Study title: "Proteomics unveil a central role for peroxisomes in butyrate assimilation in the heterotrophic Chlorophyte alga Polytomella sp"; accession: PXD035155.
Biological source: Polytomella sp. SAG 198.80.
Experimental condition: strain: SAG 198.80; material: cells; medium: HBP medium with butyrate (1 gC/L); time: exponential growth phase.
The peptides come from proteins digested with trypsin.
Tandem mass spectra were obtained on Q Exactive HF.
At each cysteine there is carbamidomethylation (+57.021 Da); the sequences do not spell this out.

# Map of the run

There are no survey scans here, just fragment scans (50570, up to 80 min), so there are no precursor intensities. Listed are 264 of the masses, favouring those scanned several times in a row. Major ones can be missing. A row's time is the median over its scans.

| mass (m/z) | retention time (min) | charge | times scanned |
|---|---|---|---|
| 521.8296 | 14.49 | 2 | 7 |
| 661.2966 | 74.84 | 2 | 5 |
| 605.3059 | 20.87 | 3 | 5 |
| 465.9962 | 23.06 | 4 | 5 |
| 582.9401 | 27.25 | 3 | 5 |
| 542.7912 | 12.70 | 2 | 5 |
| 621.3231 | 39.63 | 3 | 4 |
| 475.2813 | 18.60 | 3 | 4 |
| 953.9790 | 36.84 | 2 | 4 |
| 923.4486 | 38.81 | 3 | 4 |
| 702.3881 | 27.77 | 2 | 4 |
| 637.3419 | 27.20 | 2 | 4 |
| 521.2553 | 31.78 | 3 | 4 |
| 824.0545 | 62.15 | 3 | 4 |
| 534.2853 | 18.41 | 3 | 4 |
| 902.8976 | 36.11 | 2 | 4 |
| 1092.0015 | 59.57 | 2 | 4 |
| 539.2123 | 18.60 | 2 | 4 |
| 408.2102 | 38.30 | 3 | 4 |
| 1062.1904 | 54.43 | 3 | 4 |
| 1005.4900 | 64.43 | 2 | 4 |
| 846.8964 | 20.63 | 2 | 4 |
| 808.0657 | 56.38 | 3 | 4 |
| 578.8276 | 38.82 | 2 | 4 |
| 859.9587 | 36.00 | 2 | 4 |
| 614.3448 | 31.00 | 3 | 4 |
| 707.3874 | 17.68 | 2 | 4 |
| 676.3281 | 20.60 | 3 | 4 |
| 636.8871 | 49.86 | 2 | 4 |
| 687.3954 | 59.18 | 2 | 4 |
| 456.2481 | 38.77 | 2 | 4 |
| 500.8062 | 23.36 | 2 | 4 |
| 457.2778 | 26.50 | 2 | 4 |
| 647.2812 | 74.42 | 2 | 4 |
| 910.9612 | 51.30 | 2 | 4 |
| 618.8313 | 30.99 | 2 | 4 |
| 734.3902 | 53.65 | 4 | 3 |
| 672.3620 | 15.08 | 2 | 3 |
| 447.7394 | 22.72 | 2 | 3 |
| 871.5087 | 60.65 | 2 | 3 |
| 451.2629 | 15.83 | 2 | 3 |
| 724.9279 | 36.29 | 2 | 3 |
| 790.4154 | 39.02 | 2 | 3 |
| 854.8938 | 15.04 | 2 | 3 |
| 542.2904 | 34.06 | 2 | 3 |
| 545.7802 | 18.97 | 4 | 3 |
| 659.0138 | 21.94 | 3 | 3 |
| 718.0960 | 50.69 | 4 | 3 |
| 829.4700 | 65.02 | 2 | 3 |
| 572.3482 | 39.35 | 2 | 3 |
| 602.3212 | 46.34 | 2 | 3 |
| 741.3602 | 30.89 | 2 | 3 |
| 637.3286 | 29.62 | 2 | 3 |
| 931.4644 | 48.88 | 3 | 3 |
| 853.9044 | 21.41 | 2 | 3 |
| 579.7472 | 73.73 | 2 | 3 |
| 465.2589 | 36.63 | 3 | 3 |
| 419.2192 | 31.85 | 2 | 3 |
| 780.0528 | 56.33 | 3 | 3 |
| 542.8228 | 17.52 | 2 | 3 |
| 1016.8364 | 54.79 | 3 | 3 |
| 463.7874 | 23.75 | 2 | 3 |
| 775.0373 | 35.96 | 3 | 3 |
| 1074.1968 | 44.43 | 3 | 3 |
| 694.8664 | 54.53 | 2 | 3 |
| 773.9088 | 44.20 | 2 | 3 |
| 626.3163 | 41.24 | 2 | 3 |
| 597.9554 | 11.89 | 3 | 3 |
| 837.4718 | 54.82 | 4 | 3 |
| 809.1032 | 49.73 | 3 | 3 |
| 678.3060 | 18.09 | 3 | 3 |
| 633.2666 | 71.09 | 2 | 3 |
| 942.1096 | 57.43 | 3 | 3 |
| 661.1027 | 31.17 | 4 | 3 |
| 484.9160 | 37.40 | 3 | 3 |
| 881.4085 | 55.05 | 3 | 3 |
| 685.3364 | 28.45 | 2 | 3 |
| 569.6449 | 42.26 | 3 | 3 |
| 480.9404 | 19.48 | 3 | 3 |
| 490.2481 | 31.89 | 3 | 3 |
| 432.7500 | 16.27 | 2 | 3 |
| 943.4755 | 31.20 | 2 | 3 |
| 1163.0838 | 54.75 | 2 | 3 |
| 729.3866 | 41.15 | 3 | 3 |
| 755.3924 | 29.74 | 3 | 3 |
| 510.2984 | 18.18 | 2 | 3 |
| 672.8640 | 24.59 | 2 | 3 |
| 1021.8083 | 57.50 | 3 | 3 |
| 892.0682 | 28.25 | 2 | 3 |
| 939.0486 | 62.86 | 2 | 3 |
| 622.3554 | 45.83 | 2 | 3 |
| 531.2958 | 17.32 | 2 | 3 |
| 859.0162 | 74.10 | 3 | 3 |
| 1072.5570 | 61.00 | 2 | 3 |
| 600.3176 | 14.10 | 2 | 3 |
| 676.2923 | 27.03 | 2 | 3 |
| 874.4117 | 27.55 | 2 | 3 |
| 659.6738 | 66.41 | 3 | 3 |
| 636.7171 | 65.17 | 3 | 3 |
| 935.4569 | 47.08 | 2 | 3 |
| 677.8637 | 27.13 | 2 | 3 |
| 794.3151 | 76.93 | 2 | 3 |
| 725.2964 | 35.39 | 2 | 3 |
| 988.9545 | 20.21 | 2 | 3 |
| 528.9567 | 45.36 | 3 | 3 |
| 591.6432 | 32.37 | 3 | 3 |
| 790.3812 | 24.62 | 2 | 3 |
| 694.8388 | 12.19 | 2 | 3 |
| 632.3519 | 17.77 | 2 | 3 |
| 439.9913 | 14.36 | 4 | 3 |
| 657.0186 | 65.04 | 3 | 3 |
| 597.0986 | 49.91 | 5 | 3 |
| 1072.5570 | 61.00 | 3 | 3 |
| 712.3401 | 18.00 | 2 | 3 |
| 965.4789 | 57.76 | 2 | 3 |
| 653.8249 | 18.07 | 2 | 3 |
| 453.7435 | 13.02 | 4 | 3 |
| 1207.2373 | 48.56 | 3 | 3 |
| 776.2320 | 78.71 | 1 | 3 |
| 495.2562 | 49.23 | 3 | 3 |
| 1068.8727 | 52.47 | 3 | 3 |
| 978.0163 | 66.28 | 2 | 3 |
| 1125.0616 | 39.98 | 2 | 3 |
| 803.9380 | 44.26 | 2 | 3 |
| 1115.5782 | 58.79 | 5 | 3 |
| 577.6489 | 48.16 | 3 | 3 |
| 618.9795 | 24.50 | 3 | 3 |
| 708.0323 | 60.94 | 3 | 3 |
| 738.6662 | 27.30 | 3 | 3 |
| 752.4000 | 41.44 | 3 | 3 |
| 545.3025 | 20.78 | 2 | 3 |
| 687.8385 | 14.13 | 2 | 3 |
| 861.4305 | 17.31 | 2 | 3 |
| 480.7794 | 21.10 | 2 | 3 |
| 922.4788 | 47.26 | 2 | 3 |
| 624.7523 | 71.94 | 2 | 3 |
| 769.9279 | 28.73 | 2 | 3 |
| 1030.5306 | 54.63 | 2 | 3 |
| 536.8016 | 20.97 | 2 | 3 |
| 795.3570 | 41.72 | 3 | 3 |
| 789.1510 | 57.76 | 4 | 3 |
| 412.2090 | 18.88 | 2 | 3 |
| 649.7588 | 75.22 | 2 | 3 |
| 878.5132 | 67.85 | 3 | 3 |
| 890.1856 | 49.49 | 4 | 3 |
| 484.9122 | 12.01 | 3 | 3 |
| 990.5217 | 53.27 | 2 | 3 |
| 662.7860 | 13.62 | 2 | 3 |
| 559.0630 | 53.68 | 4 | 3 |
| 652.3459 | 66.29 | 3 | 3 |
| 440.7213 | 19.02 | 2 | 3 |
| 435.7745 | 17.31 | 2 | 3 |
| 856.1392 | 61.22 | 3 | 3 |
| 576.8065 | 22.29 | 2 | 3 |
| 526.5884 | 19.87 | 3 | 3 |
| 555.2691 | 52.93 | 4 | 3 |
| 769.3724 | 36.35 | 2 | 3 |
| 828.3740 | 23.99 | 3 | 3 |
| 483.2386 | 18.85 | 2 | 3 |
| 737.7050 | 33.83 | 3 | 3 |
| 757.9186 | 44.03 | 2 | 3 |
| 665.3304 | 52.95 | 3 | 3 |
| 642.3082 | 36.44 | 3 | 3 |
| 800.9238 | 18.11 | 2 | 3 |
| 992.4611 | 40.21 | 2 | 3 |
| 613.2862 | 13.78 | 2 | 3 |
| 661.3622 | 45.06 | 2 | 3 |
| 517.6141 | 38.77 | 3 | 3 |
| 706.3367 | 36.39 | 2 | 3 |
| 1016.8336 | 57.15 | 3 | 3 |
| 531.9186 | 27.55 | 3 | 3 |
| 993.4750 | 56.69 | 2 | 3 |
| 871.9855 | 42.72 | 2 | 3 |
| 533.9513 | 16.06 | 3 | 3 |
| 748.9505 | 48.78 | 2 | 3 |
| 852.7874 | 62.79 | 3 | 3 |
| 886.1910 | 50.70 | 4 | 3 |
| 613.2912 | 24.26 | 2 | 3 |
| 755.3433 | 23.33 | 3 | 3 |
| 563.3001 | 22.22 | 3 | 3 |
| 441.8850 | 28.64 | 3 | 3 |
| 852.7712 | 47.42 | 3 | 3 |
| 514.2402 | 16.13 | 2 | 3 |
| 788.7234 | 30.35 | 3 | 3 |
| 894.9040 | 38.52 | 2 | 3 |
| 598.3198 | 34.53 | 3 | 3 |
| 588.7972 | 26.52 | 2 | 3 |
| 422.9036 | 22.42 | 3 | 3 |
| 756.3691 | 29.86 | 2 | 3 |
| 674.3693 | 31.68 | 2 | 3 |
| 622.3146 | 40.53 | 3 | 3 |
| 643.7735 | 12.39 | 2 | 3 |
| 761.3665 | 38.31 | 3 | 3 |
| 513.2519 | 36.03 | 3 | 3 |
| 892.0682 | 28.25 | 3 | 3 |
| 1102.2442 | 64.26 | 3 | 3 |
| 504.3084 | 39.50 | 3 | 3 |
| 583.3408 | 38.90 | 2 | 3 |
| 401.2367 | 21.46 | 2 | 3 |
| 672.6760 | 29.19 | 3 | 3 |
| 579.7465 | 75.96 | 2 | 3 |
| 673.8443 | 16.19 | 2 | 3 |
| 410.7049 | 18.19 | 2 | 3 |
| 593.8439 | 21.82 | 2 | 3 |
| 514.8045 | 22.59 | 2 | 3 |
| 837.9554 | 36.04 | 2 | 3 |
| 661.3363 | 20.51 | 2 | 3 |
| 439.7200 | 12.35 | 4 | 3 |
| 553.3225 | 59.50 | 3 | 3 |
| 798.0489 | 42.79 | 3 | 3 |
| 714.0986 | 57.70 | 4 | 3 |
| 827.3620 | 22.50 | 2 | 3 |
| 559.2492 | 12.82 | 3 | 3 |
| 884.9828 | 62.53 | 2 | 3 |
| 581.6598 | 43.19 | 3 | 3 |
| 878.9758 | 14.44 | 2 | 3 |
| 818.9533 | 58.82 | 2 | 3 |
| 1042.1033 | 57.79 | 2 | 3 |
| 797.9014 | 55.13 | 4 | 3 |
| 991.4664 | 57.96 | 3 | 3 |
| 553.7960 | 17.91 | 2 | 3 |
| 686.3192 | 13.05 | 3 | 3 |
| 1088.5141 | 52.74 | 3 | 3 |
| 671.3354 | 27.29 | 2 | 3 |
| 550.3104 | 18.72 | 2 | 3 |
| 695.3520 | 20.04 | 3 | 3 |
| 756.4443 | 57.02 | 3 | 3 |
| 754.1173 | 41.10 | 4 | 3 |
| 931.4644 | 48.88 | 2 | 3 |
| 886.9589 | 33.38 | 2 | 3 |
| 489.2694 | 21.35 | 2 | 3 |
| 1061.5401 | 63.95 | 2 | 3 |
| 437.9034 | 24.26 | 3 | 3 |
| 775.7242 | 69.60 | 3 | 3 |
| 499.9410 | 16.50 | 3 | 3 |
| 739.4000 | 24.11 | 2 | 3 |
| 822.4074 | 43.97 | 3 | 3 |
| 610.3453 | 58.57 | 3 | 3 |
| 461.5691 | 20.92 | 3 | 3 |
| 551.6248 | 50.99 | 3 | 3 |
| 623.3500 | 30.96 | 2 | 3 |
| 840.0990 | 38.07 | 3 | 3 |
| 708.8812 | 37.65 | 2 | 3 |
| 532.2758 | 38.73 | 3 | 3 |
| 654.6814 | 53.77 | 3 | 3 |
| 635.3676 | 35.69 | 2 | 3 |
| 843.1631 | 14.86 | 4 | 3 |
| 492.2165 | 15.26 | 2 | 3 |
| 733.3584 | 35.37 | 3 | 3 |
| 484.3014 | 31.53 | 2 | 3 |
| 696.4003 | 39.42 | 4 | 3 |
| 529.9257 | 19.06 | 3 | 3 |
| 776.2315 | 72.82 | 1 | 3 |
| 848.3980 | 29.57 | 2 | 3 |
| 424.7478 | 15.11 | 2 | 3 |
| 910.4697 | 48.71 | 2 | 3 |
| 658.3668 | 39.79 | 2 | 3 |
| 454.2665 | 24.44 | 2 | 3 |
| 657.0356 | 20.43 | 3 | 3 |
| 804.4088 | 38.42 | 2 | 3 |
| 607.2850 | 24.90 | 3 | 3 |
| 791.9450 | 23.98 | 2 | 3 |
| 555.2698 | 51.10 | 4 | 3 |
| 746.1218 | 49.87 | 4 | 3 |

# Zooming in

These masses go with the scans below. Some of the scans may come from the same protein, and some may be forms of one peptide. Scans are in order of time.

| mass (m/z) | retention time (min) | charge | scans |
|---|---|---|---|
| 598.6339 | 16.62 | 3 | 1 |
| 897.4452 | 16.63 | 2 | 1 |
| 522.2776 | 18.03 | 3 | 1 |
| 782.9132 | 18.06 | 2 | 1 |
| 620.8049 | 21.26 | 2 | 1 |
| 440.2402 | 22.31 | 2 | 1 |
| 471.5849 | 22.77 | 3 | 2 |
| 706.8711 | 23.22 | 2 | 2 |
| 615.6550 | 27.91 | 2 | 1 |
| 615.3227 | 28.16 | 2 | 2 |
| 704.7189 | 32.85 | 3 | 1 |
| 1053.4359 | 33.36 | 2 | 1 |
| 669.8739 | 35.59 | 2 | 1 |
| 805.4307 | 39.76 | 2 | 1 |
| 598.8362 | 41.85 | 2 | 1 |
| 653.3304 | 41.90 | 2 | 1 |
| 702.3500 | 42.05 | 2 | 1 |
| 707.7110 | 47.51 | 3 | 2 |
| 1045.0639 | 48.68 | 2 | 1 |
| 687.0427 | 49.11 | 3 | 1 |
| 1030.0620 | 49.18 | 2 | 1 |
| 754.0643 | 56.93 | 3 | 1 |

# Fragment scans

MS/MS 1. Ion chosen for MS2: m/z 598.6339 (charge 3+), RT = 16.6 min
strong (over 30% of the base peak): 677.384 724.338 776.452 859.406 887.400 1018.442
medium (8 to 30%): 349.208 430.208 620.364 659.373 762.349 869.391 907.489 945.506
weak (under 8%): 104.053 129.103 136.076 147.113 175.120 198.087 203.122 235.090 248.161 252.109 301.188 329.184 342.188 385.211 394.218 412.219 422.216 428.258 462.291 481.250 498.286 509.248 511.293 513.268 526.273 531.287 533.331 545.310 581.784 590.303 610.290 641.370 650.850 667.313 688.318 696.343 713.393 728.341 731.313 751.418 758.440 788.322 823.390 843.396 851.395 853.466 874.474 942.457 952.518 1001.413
Proposed sequence: GVQHSTGGYMVGSALTTK
Confidence: 99%
Protein: acetate--CoA ligase (PPAR00522_LOCUS4454, A0A7S0USI9, Polytomella parva)
Peak labels: 677.384 = y7; 887.400 = b9; 1018.442 = b10; 776.452 = y8; 859.406 = a9; 724.338 = b8; 869.391 = b9-H2O; 620.364 = y6; 349.208 = y3; 659.373 = y7-H2O; 907.489 = y9; 509.248 = b5; 136.076 = immonium Y; 462.291 = y4; 1001.413 = b10-NH3; 533.331 = y5; 422.216 = b4; 610.290 = b6; 667.313 = b7; 248.161 = y2; 394.218 = a4; 129.103 = a2; 696.343 = a8; 758.440 = y8-H2O; 104.053 = immonium M; 329.184 = internal GSAL; 481.250 = a5; 147.113 = y1

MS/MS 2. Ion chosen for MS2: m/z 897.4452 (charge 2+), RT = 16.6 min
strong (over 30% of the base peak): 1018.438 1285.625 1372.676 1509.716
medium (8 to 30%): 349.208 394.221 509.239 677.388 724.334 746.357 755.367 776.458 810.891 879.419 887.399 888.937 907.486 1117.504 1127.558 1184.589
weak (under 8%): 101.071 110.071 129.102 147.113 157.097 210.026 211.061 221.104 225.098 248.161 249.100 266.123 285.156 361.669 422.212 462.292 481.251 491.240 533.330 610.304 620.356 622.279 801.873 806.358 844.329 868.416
The same neutral mass as scan 1, at another charge and at about the same time. Shared peaks include scan 1's y2, y3, y4, y5, y6, y7, y8 and y9.
Proposed sequence: GVQHSTGGYMVGSALTTK
Confidence: 99%
Protein: acetate--CoA ligase (PPAR00522_LOCUS4454, A0A7S0USI9, Polytomella parva)
Peak labels: 1372.676 = y14; 1509.716 = y15; 1285.625 = y13; 1018.438 = b10; 1184.589 = y12; 677.388 = y7; 887.399 = b9; 755.367 = y15^2; 509.239 = b5; 1127.558 = y11; 776.458 = y8; 1117.504 = b11; 907.486 = y9; 349.208 = y3; 394.221 = a4; 810.891 = y16-NH3^2; 888.937 = precursor-NH3^2; 724.334 = b8; 746.357 = y15-H2O^2; 622.279 = b13-H2O^2; 422.212 = b4; 462.292 = y4; 533.330 = y5; 248.161 = y2; 620.356 = y6; 610.304 = b6; 481.251 = a5; 110.071 = immonium H; 491.240 = b5-H2O; 129.102 = a2; 285.156 = b3; 225.098 = internal HS; 157.097 = b2; 147.113 = y1; 266.123 = internal QH; 101.071 = immonium Q

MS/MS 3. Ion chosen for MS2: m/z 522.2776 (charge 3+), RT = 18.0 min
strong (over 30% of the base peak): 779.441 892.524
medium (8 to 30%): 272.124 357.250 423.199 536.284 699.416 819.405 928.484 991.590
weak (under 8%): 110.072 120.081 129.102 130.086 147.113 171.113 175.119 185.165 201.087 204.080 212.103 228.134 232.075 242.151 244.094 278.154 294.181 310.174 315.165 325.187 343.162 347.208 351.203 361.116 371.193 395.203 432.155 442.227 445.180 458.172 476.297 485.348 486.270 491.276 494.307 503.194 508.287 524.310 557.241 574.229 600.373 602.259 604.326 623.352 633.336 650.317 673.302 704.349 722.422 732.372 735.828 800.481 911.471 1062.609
Proposed sequence: ACAEAAVIGVEHPIK
Confidence: 99%
Protein: acetate--CoA ligase (PPAR00522_LOCUS4454, A0A7S0USI9, Polytomella parva)
Peak labels: 779.441 = y7; 892.524 = y8; 991.590 = y9; 357.250 = y3; 423.199 = internal GVEH; 272.124 = internal AEA; 503.194 = b5; 476.297 = y4-H2O; 574.229 = b6; 623.352 = y5; 494.307 = y4; 232.075 = b2; 129.102 = y1-H2O; 343.162 = internal AEAA; 147.113 = y1; 722.422 = y6; 201.087 = internal AE; 673.302 = b7; 432.155 = b4; 204.080 = a2; 242.151 = internal AAV; 361.116 = internal CAE; 110.072 = immonium H; 171.113 = internal AV; 130.086 = y1-NH3; 371.193 = internal EAAV

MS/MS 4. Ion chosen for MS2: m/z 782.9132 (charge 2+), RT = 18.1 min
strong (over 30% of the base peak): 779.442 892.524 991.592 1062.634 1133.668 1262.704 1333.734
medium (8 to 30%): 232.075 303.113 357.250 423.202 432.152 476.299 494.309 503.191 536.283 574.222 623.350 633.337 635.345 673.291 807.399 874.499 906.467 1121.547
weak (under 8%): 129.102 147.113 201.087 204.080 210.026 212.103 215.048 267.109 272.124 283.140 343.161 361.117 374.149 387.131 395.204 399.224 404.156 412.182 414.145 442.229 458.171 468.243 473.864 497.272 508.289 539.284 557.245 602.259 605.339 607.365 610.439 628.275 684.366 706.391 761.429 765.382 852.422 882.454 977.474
The same neutral mass as scan 3, at another charge and at about the same time. The peaks in common include scan 3's b7, y1, y3, y4, y5, y7, y8 and y9.
Proposed sequence: ACAEAAVIGVEHPIK
Confidence: 99%
Protein: acetate--CoA ligase (PPAR00522_LOCUS4454, A0A7S0USI9, Polytomella parva)
Peak labels: 1062.634 = y10; 779.442 = y7; 892.524 = y8; 991.592 = y9; 1133.668 = y11; 1333.734 = y13; 1262.704 = y12; 494.309 = y4; 623.350 = y5; 357.250 = y3; 232.075 = b2; 574.222 = b6; 303.113 = b3; 503.191 = b5; 476.299 = y4-H2O; 432.152 = b4; 673.291 = b7; 423.202 = internal GVEH; 272.124 = internal AEA; 361.117 = internal CAE; 343.161 = internal AEAA; 761.429 = y7-H2O; 605.339 = y5-H2O; 404.156 = a4; 414.145 = b4-H2O; 204.080 = a2; 201.087 = internal AE; 129.102 = y1-H2O; 267.109 = internal EH; 147.113 = y1; 399.224 = internal IGVE

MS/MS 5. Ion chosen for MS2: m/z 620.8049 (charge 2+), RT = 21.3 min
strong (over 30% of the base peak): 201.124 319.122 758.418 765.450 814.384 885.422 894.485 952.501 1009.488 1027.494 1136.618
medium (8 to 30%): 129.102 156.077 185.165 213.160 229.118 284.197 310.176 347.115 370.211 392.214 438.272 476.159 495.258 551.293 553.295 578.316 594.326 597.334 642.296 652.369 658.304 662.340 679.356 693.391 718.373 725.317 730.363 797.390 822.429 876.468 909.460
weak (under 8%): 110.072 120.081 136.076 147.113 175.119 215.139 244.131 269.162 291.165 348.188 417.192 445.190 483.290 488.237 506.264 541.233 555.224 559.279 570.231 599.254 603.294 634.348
Proposed sequence: CWEIVDKYK
Confidence: 99%
Protein: acetate--CoA ligase (PPAR00522_LOCUS4454, A0A7S0USI9, Polytomella parva)
Peak labels: 894.485 = y7; 319.122 = a2; 765.450 = y6; 652.369 = y5; 876.468 = y7-H2O; 476.159 = b3; 553.295 = y4; 438.272 = y3; 129.102 = y1-H2O; 310.176 = y2; 347.115 = b2; 634.348 = y5-H2O; 147.113 = y1; 136.076 = immonium Y; 506.264 = internal VDKY

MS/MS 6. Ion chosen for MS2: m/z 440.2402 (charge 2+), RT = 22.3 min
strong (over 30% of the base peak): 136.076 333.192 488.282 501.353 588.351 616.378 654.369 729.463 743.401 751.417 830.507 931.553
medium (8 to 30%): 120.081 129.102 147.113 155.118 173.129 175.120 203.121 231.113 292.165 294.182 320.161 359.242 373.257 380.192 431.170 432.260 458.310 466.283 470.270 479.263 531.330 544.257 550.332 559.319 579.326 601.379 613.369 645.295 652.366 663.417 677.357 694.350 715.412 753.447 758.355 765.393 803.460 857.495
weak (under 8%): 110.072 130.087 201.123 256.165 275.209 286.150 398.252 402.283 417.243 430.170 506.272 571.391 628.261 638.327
Proposed sequence: GAYGVVWK
Confidence: 99%
Protein: Mitogen-activated protein kinase (PPAR00522_LOCUS16724, A0A7S0VD35, Polytomella parva)
Peak labels: 588.351 = y5; 751.417 = y6; 333.192 = y2; 136.076 = immonium Y; 129.102 = y1-H2O; 432.260 = y3; 147.113 = y1; 531.330 = y4; 320.161 = internal YGV; 130.087 = y1-NH3; 256.165 = internal GVV

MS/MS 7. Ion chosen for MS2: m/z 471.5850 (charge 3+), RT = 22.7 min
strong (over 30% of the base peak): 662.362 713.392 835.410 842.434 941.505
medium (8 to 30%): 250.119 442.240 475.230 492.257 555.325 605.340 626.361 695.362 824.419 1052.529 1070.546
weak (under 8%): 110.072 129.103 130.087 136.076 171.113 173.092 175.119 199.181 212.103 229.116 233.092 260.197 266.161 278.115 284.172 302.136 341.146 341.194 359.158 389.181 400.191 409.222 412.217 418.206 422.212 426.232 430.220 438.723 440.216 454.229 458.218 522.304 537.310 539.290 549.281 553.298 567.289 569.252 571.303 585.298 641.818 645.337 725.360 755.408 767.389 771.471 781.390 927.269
Proposed sequence: IGTAEVESALTGHK
Confidence: 99%
Protein: acetate--CoA ligase (PPAR00522_LOCUS4454, A0A7S0USI9, Polytomella parva)
Peak labels: 842.434 = y8; 713.392 = y7; 941.505 = y9; 824.419 = y8-H2O; 442.240 = y4; 555.325 = y5; 626.361 = y6; 1070.546 = y10; 1052.529 = y10-H2O; 553.298 = b6-H2O; 341.194 = y3; 454.229 = b5-H2O; 537.310 = y5-H2O; 173.092 = internal TA; 284.172 = y2; 129.103 = y1-H2O; 359.158 = internal GTAE; 641.818 = y13-NH3^2; 229.116 = internal EV; 302.136 = internal TAE; 409.222 = internal LTGH; 171.113 = b2; 266.161 = y2-H2O; 110.072 = immonium H; 130.087 = y1-NH3; 571.303 = b6

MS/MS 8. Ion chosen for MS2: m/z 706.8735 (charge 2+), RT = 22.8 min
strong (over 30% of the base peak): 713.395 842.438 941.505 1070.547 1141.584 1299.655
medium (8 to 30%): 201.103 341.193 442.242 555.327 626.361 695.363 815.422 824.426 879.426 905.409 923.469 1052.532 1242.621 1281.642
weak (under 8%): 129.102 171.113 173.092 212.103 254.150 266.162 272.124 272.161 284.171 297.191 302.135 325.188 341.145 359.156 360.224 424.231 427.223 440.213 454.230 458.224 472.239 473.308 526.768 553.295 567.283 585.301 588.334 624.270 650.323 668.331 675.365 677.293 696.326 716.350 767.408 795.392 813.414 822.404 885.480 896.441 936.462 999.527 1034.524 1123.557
Same neutral mass as scan 7, in a different charge state and at about the same time. The peaks in common include scan 7's y3, y4, y5, y6, y7, y8, y9 and y10.
Proposed sequence: IGTAEVESALTGHK
Confidence: 99%
Protein: acetate--CoA ligase (PPAR00522_LOCUS4454, A0A7S0USI9, Polytomella parva)
Peak labels: 842.438 = y8; 941.505 = y9; 1070.547 = y10; 1141.584 = y11; 713.395 = y7; 1299.655 = y13; 1052.532 = y10-H2O; 824.426 = y8-H2O; 442.242 = y4; 626.361 = y6; 555.327 = y5; 1242.621 = y12; 1281.642 = y13-H2O; 341.193 = y3; 359.156 = internal GTAE; 272.161 = b3; 454.230 = b5-H2O; 284.171 = y2; 254.150 = b3-H2O; 472.239 = b5; 325.188 = b4-H2O; 171.113 = b2; 302.135 = internal TAE; 526.768 = y10-H2O^2; 553.295 = b6-H2O; 129.102 = y1-H2O; 424.231 = y4-H2O; 266.162 = y2-H2O; 173.092 = internal TA

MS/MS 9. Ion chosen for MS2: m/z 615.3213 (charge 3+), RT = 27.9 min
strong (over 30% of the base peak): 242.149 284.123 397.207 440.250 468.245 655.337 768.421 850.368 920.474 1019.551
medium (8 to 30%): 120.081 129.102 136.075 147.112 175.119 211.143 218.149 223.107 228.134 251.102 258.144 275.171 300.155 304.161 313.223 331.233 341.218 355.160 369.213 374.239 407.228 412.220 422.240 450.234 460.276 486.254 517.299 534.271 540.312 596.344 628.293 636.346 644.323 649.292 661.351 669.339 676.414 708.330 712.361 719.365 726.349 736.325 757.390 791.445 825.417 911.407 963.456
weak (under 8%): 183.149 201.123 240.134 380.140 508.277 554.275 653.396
Proposed sequence: DIKPSNLLLNSDCQVK
Confidence: 95%
Protein: Mitogen-activated protein kinase (PPAR00522_LOCUS16724, A0A7S0VD35, Polytomella parva)
Peak labels: 768.421 = b7; 850.368 = y7; 655.337 = b6; 374.239 = y3; 963.456 = y8; 129.102 = y1-H2O; 736.325 = y6; 147.112 = y1; 649.292 = y5; 534.271 = y4; 201.123 = a2

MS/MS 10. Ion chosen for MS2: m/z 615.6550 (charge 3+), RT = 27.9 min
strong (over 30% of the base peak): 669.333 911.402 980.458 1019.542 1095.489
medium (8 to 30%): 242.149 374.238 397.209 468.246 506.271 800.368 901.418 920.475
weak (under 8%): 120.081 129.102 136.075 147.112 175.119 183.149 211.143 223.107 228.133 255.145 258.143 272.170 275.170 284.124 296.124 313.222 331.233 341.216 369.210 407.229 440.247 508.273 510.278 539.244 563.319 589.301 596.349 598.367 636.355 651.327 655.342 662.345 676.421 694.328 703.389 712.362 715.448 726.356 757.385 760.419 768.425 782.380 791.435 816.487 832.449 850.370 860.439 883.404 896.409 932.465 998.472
Proposed sequence: DIKPSNLLLNSDCQVK picked at isotope +1
Confidence: 35%
Protein: Mitogen-activated protein kinase (PPAR00522_LOCUS16724, A0A7S0VD35, Polytomella parva), if the peptide is right
Peak labels: 374.238 = y3; 129.102 = y1-H2O; 850.370 = y7; 768.425 = b7; 655.342 = b6; 147.112 = y1

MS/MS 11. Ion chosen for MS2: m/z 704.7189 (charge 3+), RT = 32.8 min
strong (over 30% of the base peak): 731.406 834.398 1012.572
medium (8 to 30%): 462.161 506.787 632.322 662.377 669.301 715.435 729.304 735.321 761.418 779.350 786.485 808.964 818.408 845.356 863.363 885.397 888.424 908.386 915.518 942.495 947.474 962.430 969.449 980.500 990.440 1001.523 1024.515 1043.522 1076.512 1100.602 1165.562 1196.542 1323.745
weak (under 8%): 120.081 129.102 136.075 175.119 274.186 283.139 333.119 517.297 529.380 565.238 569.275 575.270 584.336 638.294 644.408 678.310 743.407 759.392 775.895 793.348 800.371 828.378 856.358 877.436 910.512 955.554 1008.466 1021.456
Proposed sequence: KLQDVFPNASPEAADLLKR
Confidence: 99%
Protein: Mitogen-activated protein kinase (PPAR00522_LOCUS16724, A0A7S0VD35, Polytomella parva)
Peak labels: 1012.572 = y9; 731.406 = b6; 915.518 = y8; 786.485 = y7; 942.495 = b8; 506.787 = y9^2; 715.435 = y6; 584.336 = b5; 529.380 = y4; 283.139 = internal PNA; 644.408 = y5; 120.081 = immonium F; 175.119 = y1

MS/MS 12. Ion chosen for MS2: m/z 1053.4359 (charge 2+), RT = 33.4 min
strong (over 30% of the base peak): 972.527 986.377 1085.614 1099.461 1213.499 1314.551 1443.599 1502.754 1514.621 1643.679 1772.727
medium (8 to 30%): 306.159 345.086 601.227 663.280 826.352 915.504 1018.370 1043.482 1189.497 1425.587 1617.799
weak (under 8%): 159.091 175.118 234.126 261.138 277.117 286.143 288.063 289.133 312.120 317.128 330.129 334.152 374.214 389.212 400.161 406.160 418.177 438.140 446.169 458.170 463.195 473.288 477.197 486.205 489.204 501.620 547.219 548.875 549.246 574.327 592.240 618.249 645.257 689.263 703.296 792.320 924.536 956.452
Proposed sequence: WFEEAETNICYNCVDR
Confidence: 99%
Protein: acetate--CoA ligase (PPAR00522_LOCUS4454, A0A7S0USI9, Polytomella parva)
Peak labels: 1314.551 = y10; 986.377 = y7; 1443.599 = b11; 1514.621 = y12; 1772.727 = y14; 1099.461 = y8; 1213.499 = y9; 1643.679 = y13; 1425.587 = b11-H2O; 826.352 = y6; 663.280 = b5; 306.159 = a2; 175.118 = y1; 645.257 = b5-H2O; 792.320 = b6; 406.160 = internal FEE; 549.246 = y4; 334.152 = b2; 463.195 = b3; 277.117 = internal FE; 330.129 = internal EEA; 159.091 = immonium W; 477.197 = internal FEEA; 312.120 = internal EEA-H2O; 389.212 = y3; 592.240 = b4; 438.140 = internal CYN

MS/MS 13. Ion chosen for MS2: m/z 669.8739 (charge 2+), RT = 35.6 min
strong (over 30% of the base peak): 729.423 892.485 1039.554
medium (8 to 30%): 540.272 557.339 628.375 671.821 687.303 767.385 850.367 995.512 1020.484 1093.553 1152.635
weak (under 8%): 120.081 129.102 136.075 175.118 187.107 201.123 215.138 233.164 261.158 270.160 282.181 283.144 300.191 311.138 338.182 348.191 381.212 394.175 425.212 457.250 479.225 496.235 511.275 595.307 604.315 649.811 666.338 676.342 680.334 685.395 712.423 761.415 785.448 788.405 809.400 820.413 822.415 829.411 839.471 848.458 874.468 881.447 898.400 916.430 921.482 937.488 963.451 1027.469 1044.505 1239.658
Proposed sequence: VSIFYTAPTAIR
Confidence: 99%
Protein: acetate--CoA ligase (PPAR00522_LOCUS4454, A0A7S0USI9, Polytomella parva)
Peak labels: 1039.554 = y9; 892.485 = y8; 729.423 = y7; 557.339 = y5; 628.375 = y6; 1152.635 = y10; 874.468 = y8-H2O; 282.181 = b3-H2O; 1239.658 = y11; 283.144 = internal FY-CO; 136.075 = immonium Y; 175.118 = y1; 311.138 = internal FY; 120.081 = immonium F; 187.107 = b2; 233.164 = internal IF-CO; 511.275 = y9-H2O^2; 300.191 = b3; 201.123 = internal SI; 348.191 = internal SIF; 261.158 = internal IF

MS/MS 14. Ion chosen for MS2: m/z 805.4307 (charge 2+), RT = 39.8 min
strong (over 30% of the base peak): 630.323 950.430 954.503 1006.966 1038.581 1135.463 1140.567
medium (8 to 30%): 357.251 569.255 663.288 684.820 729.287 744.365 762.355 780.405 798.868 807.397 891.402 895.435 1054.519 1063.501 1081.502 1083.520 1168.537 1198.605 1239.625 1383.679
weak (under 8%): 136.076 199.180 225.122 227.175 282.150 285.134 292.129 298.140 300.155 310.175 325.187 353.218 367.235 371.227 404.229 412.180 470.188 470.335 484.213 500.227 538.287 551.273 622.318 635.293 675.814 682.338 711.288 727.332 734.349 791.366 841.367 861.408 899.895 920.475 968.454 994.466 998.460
Proposed sequence: LLGSVGEPINPEAWK
Confidence: 99%
Protein: acetate--CoA ligase (PPAR00522_LOCUS4454, A0A7S0USI9, Polytomella parva)
Peak labels: 954.503 = y8; 1140.567 = y10; 630.323 = y5; 1383.679 = y13; 744.365 = y6; 1239.625 = y11; 727.332 = y6-NH3; 199.180 = a2; 404.229 = y3; 622.318 = internal PINPEA; 227.175 = b2; 325.187 = internal PIN; 353.218 = b4-H2O; 412.180 = internal NPEA; 298.140 = internal PEA; 371.227 = b4

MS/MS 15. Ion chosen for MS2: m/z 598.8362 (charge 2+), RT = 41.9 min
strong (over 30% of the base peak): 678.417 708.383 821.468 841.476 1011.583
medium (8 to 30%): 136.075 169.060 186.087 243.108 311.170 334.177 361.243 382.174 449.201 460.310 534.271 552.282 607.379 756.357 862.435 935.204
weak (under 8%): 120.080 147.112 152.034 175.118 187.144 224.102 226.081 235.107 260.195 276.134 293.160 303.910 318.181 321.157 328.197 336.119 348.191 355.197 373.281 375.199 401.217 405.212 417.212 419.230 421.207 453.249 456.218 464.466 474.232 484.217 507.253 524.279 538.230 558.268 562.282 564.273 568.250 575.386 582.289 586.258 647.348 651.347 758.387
Proposed sequence: GQGLYAFVTLK
Confidence: 99%
Protein: acetate--CoA ligase (PPAR00522_LOCUS4454, A0A7S0USI9, Polytomella parva)
Peak labels: 841.476 = y7; 1011.583 = y9; 678.417 = y6; 361.243 = y3; 607.379 = y5; 243.108 = b3; 186.087 = b2; 460.310 = y4; 169.060 = b2-NH3; 382.174 = internal YAF; 136.075 = immonium Y; 334.177 = internal GLY; 260.195 = y2; 348.191 = internal LYA; 405.212 = internal GLYA; 226.081 = b3-NH3; 147.112 = y1; 235.107 = internal YA; 419.230 = internal AFVT; 120.080 = immonium F; 318.181 = internal AFV

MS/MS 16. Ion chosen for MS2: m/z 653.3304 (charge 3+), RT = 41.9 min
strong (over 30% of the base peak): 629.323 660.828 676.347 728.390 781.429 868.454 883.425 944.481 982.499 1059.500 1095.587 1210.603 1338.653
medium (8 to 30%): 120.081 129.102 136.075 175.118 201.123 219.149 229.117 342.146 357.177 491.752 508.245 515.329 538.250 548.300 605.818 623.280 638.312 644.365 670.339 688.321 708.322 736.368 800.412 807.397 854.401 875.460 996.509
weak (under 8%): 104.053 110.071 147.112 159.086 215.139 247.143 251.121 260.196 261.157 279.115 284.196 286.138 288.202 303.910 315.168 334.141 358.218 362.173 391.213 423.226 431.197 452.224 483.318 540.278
Proposed sequence: EVMFLQDLNSHENIIR
Confidence: 99%
Protein: Mitogen-activated protein kinase (PPAR00522_LOCUS16724, A0A7S0VD35, Polytomella parva)
Peak labels: 883.425 = b15-H2O^2; 982.499 = y8; 1210.603 = y10; 660.828 = y11-H2O^2; 1338.653 = y11; 868.454 = y7; 1095.587 = y9; 781.429 = y6; 644.365 = y5; 201.123 = a2; 120.081 = immonium F; 605.818 = y10^2; 175.118 = y1; 515.329 = y4; 548.300 = y9^2; 229.117 = b2; 342.146 = b3-H2O; 357.177 = internal LQD; 491.752 = y8^2; 391.213 = y6^2; 288.202 = y2; 251.121 = internal MF-CO; 261.157 = internal FL; 452.224 = internal LNSH; 279.115 = internal MF; 104.053 = immonium M; 110.071 = immonium H

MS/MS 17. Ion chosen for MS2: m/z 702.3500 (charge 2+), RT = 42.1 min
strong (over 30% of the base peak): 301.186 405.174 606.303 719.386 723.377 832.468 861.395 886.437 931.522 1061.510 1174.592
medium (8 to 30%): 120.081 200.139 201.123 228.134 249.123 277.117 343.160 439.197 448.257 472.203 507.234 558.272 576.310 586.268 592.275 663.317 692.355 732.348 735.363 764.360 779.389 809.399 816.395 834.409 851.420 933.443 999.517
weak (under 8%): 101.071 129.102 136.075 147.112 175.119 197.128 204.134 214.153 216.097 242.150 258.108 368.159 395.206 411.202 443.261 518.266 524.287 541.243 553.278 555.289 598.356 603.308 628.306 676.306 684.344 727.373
Proposed sequence: FEQIYFGAFPGK
Confidence: 99%
Protein: acetate--CoA ligase (PPAR00522_LOCUS4454, A0A7S0USI9, Polytomella parva)
Peak labels: 301.186 = y3; 886.437 = y8; 723.377 = y7; 405.174 = b3; 448.257 = y4; 576.310 = y6; 120.081 = immonium F; 249.123 = a2; 277.117 = b2; 999.517 = y9; 439.197 = internal YFGA; 663.317 = b5-H2O; 518.266 = b4; 136.075 = immonium Y; 129.102 = y1-H2O; 368.159 = internal YFG; 204.134 = y2; 147.112 = y1; 101.071 = immonium Q

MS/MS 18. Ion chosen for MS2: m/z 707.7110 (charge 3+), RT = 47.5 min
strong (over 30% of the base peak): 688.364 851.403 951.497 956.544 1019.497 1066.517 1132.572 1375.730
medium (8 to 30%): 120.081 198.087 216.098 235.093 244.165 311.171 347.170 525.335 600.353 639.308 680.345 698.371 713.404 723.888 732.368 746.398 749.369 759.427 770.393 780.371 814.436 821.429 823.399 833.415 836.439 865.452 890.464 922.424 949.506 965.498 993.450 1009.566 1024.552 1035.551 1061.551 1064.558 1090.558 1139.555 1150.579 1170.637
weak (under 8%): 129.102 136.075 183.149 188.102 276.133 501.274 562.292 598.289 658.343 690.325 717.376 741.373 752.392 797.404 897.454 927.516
Proposed sequence: NTIGAFAAPDVIHW[Dioxidation]APALPK
Confidence: 40%
Protein: acetate--CoA ligase (PPAR00522_LOCUS4454, A0A7S0USI9, Polytomella parva), if the peptide is right
Peak labels: 1375.730 = y12; 951.497 = y8; 688.364 = y12^2; 244.165 = y2; 746.398 = b8; 1170.637 = b12; 311.171 = b3-H2O; 216.098 = b2; 347.170 = internal GAFA; 723.888 = y13^2; 814.436 = y7; 120.081 = immonium F; 525.335 = y5; 198.087 = b2-H2O; 797.404 = y7-NH3; 276.133 = internal GAF; 188.102 = a2; 129.102 = y1-H2O

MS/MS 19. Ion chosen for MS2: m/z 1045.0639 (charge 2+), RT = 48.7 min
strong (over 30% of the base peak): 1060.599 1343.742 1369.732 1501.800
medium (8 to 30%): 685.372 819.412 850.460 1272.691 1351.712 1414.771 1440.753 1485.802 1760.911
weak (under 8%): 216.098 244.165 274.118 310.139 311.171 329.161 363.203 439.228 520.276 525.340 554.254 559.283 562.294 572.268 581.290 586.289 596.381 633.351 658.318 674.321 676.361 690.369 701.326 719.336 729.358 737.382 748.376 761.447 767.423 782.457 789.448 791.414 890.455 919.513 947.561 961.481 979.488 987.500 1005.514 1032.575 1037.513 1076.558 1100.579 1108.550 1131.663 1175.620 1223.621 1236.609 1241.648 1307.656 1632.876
Proposed sequence: NTIGAFAAPDVIHWAPALPK
Confidence: 99%
Protein: acetate--CoA ligase (PPAR00522_LOCUS4454, A0A7S0USI9, Polytomella parva)
Peak labels: 1343.742 = y12; 1485.802 = y14; 1414.771 = y13; 1632.876 = y15; 919.513 = y8; 782.457 = y7; 525.340 = y5; 1307.656 = b13; 748.376 = internal PDVIHW; 658.318 = b7-NH3; 244.165 = y2; 562.294 = internal PDVIH; 596.381 = y6; 729.358 = b8-NH3; 439.228 = b5-H2O; 1131.663 = y10; 216.098 = b2; 586.289 = b6-H2O; 311.171 = b3-H2O

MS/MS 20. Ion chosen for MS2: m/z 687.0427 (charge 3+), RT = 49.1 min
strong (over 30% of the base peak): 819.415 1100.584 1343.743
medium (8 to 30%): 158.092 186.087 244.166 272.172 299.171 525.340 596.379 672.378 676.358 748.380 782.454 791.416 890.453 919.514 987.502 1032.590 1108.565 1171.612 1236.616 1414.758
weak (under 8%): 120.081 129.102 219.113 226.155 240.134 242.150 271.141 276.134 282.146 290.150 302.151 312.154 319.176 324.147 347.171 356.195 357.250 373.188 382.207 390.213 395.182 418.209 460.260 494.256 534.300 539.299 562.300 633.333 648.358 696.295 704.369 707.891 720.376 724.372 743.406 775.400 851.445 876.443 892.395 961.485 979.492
Proposed sequence: NAIGAFAAPDVIHWAPALPK
Confidence: 99%
Protein: a variant or close relative of acetate--CoA ligase (PPAR00522_LOCUS4454, A0A7S0USI9, Polytomella parva)
Peak labels: 1343.743 = y12; 672.378 = y12^2; 919.514 = y8; 782.454 = y7; 244.166 = y2; 525.340 = y5; 748.380 = internal PDVIHW; 596.379 = y6; 186.087 = b2; 1032.590 = y9; 299.171 = b3; 158.092 = a2; 347.171 = internal GAFA; 562.300 = internal PDVIH; 276.134 = internal GAF; 707.891 = y13^2; 312.154 = internal PDV; 120.081 = immonium F; 743.406 = y14^2; 240.134 = internal AAP; 226.155 = y2-H2O; 282.146 = b3-NH3; 460.260 = y8^2; 219.113 = internal AF; 395.182 = internal HWA; 242.150 = internal AIG; 129.102 = y1-H2O; 357.250 = y3; 324.147 = internal HW; 290.150 = internal AFA; 356.195 = b4

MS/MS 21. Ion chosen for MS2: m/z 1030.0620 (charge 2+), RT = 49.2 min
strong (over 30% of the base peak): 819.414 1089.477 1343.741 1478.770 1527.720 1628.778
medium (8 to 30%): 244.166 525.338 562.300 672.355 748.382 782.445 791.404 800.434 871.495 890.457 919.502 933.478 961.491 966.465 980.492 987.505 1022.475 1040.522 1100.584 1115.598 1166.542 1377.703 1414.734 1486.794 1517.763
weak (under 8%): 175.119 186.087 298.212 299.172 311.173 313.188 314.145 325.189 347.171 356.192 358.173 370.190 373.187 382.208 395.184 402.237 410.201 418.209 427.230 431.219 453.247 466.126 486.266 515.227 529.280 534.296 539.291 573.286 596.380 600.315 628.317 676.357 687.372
Same neutral mass as scan 20, at another charge and at about the same time. Recurring here: scan 20's b3, b4, y2, y5, y6, y7, y8 and y12.
Proposed sequence: NAIGAFAAPDVIHWAPALPK
Confidence: 99%
Protein: a variant or close relative of acetate--CoA ligase (PPAR00522_LOCUS4454, A0A7S0USI9, Polytomella parva)
Peak labels: 1343.741 = y12; 1517.763 = b15-NH3; 919.502 = y8; 525.338 = y5; 782.445 = y7; 244.166 = y2; 562.300 = internal PDVIH; 628.317 = b7-NH3; 299.172 = b3; 596.380 = y6; 186.087 = b2; 427.230 = b5; 347.171 = internal GAFA; 356.192 = b4; 410.201 = b5-NH3; 395.184 = internal HWA; 313.188 = internal AIGA

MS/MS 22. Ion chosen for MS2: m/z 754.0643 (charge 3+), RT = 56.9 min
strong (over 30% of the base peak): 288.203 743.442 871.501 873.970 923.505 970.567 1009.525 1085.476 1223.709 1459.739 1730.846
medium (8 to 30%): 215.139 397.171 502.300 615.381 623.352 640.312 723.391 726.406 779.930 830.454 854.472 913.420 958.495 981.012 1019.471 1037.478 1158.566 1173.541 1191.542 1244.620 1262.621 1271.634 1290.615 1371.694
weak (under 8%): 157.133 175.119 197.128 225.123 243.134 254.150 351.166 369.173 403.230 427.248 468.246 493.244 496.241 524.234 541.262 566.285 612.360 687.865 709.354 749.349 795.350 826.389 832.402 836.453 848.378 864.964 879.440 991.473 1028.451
Proposed sequence: ELGDVSTLAEPGVVQQLVDLR and a sodium ion in place of a proton (+21.982 Da), position not fixed by the fragments
Confidence: 90%
Protein: acetate--CoA ligase (PPAR00522_LOCUS4454, A0A7S0USI9, Polytomella parva)
Peak labels: 873.970 = y16^2; 1009.525 = y19^2; 871.501 = y7; 923.505 = y17^2; 1223.709 = y11; 288.203 = y2; 970.567 = y8; 743.442 = y6; 830.454 = y15^2; 854.472 = y7-NH3; 1037.478 = b10; 1019.471 = b10-H2O; 615.381 = y5; 1191.542 = b12; 1173.541 = b12-H2O; 726.406 = y6-NH3; 723.391 = y13^2; 779.930 = y14^2; 1262.621 = a13; 981.012 = y18^2; 1290.615 = b13; 397.171 = b4-H2O; 215.139 = a2; 502.300 = y4; 403.230 = y3; 864.964 = y16-H2O^2; 496.241 = b5-H2O; 225.123 = b2-H2O; 687.865 = y12^2; 612.360 = y11^2; 254.150 = internal PGV; 175.119 = y1; 427.248 = y7-H2O^2; 243.134 = b2

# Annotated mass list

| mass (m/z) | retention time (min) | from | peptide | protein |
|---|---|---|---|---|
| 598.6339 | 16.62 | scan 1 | GVQHSTGGYMVGSALTTK | acetate--CoA ligase (A0A7S0USI9) |
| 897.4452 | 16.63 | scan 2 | GVQHSTGGYMVGSALTTK | acetate--CoA ligase (A0A7S0USI9) |
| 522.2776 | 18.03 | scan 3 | ACAEAAVIGVEHPIK | acetate--CoA ligase (A0A7S0USI9) |
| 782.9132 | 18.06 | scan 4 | ACAEAAVIGVEHPIK | acetate--CoA ligase (A0A7S0USI9) |
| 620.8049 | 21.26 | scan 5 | CWEIVDKYK | acetate--CoA ligase (A0A7S0USI9) |
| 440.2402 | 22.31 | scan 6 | GAYGVVWK | Mitogen-activated protein kinase (A0A7S0VD35) |
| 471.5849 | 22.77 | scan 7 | IGTAEVESALTGHK | acetate--CoA ligase (A0A7S0USI9) |
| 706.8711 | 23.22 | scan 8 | IGTAEVESALTGHK | acetate--CoA ligase (A0A7S0USI9) |
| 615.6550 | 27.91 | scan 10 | DIKPSNLLLNSDCQVK picked at isotope +1 (only a guess) | Mitogen-activated protein kinase (A0A7S0VD35), if the peptide is right |
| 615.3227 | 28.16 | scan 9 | DIKPSNLLLNSDCQVK | Mitogen-activated protein kinase (A0A7S0VD35) |
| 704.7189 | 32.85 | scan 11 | KLQDVFPNASPEAADLLKR | Mitogen-activated protein kinase (A0A7S0VD35) |
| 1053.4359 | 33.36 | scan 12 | WFEEAETNICYNCVDR | acetate--CoA ligase (A0A7S0USI9) |
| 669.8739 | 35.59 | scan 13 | VSIFYTAPTAIR | acetate--CoA ligase (A0A7S0USI9) |
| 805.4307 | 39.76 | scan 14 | LLGSVGEPINPEAWK | acetate--CoA ligase (A0A7S0USI9) |
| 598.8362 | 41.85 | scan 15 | GQGLYAFVTLK | acetate--CoA ligase (A0A7S0USI9) |
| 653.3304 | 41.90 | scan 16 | EVMFLQDLNSHENIIR | Mitogen-activated protein kinase (A0A7S0VD35) |
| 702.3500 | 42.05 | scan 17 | FEQIYFGAFPGK | acetate--CoA ligase (A0A7S0USI9) |
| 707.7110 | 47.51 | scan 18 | NTIGAFAAPDVIHW[Dioxidation]APALPK (only a guess) | acetate--CoA ligase (A0A7S0USI9), if the peptide is right |
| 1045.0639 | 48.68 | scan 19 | NTIGAFAAPDVIHWAPALPK | acetate--CoA ligase (A0A7S0USI9) |
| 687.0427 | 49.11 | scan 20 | NAIGAFAAPDVIHWAPALPK | a variant or close relative of acetate--CoA ligase (A0A7S0USI9) |
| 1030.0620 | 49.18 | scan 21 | NAIGAFAAPDVIHWAPALPK | a variant or close relative of acetate--CoA ligase (A0A7S0USI9) |
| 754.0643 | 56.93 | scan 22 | ELGDVSTLAEPGVVQQLVDLR with a sodium ion in place of a proton (+21.982 Da) (unlocalised) | acetate--CoA ligase (A0A7S0USI9) |

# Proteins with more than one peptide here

- Scans 1, 2, 3, 4, 5, 7, 8, 12, 13, 14, 15, 17, 19, 20, 21 and 22: 12 peptides of acetate--CoA ligase (PPAR00522_LOCUS4454, A0A7S0USI9, Polytomella parva) or of its close relatives. Scan 18 may belong here too.
- Scans 6, 9, 11 and 16: 4 peptides of Mitogen-activated protein kinase (PPAR00522_LOCUS16724, A0A7S0VD35, Polytomella parva). These scans cover residues 23-30, 61-76, 137-152 and 265-283 of its 500 residues. Scan 10 may belong here too.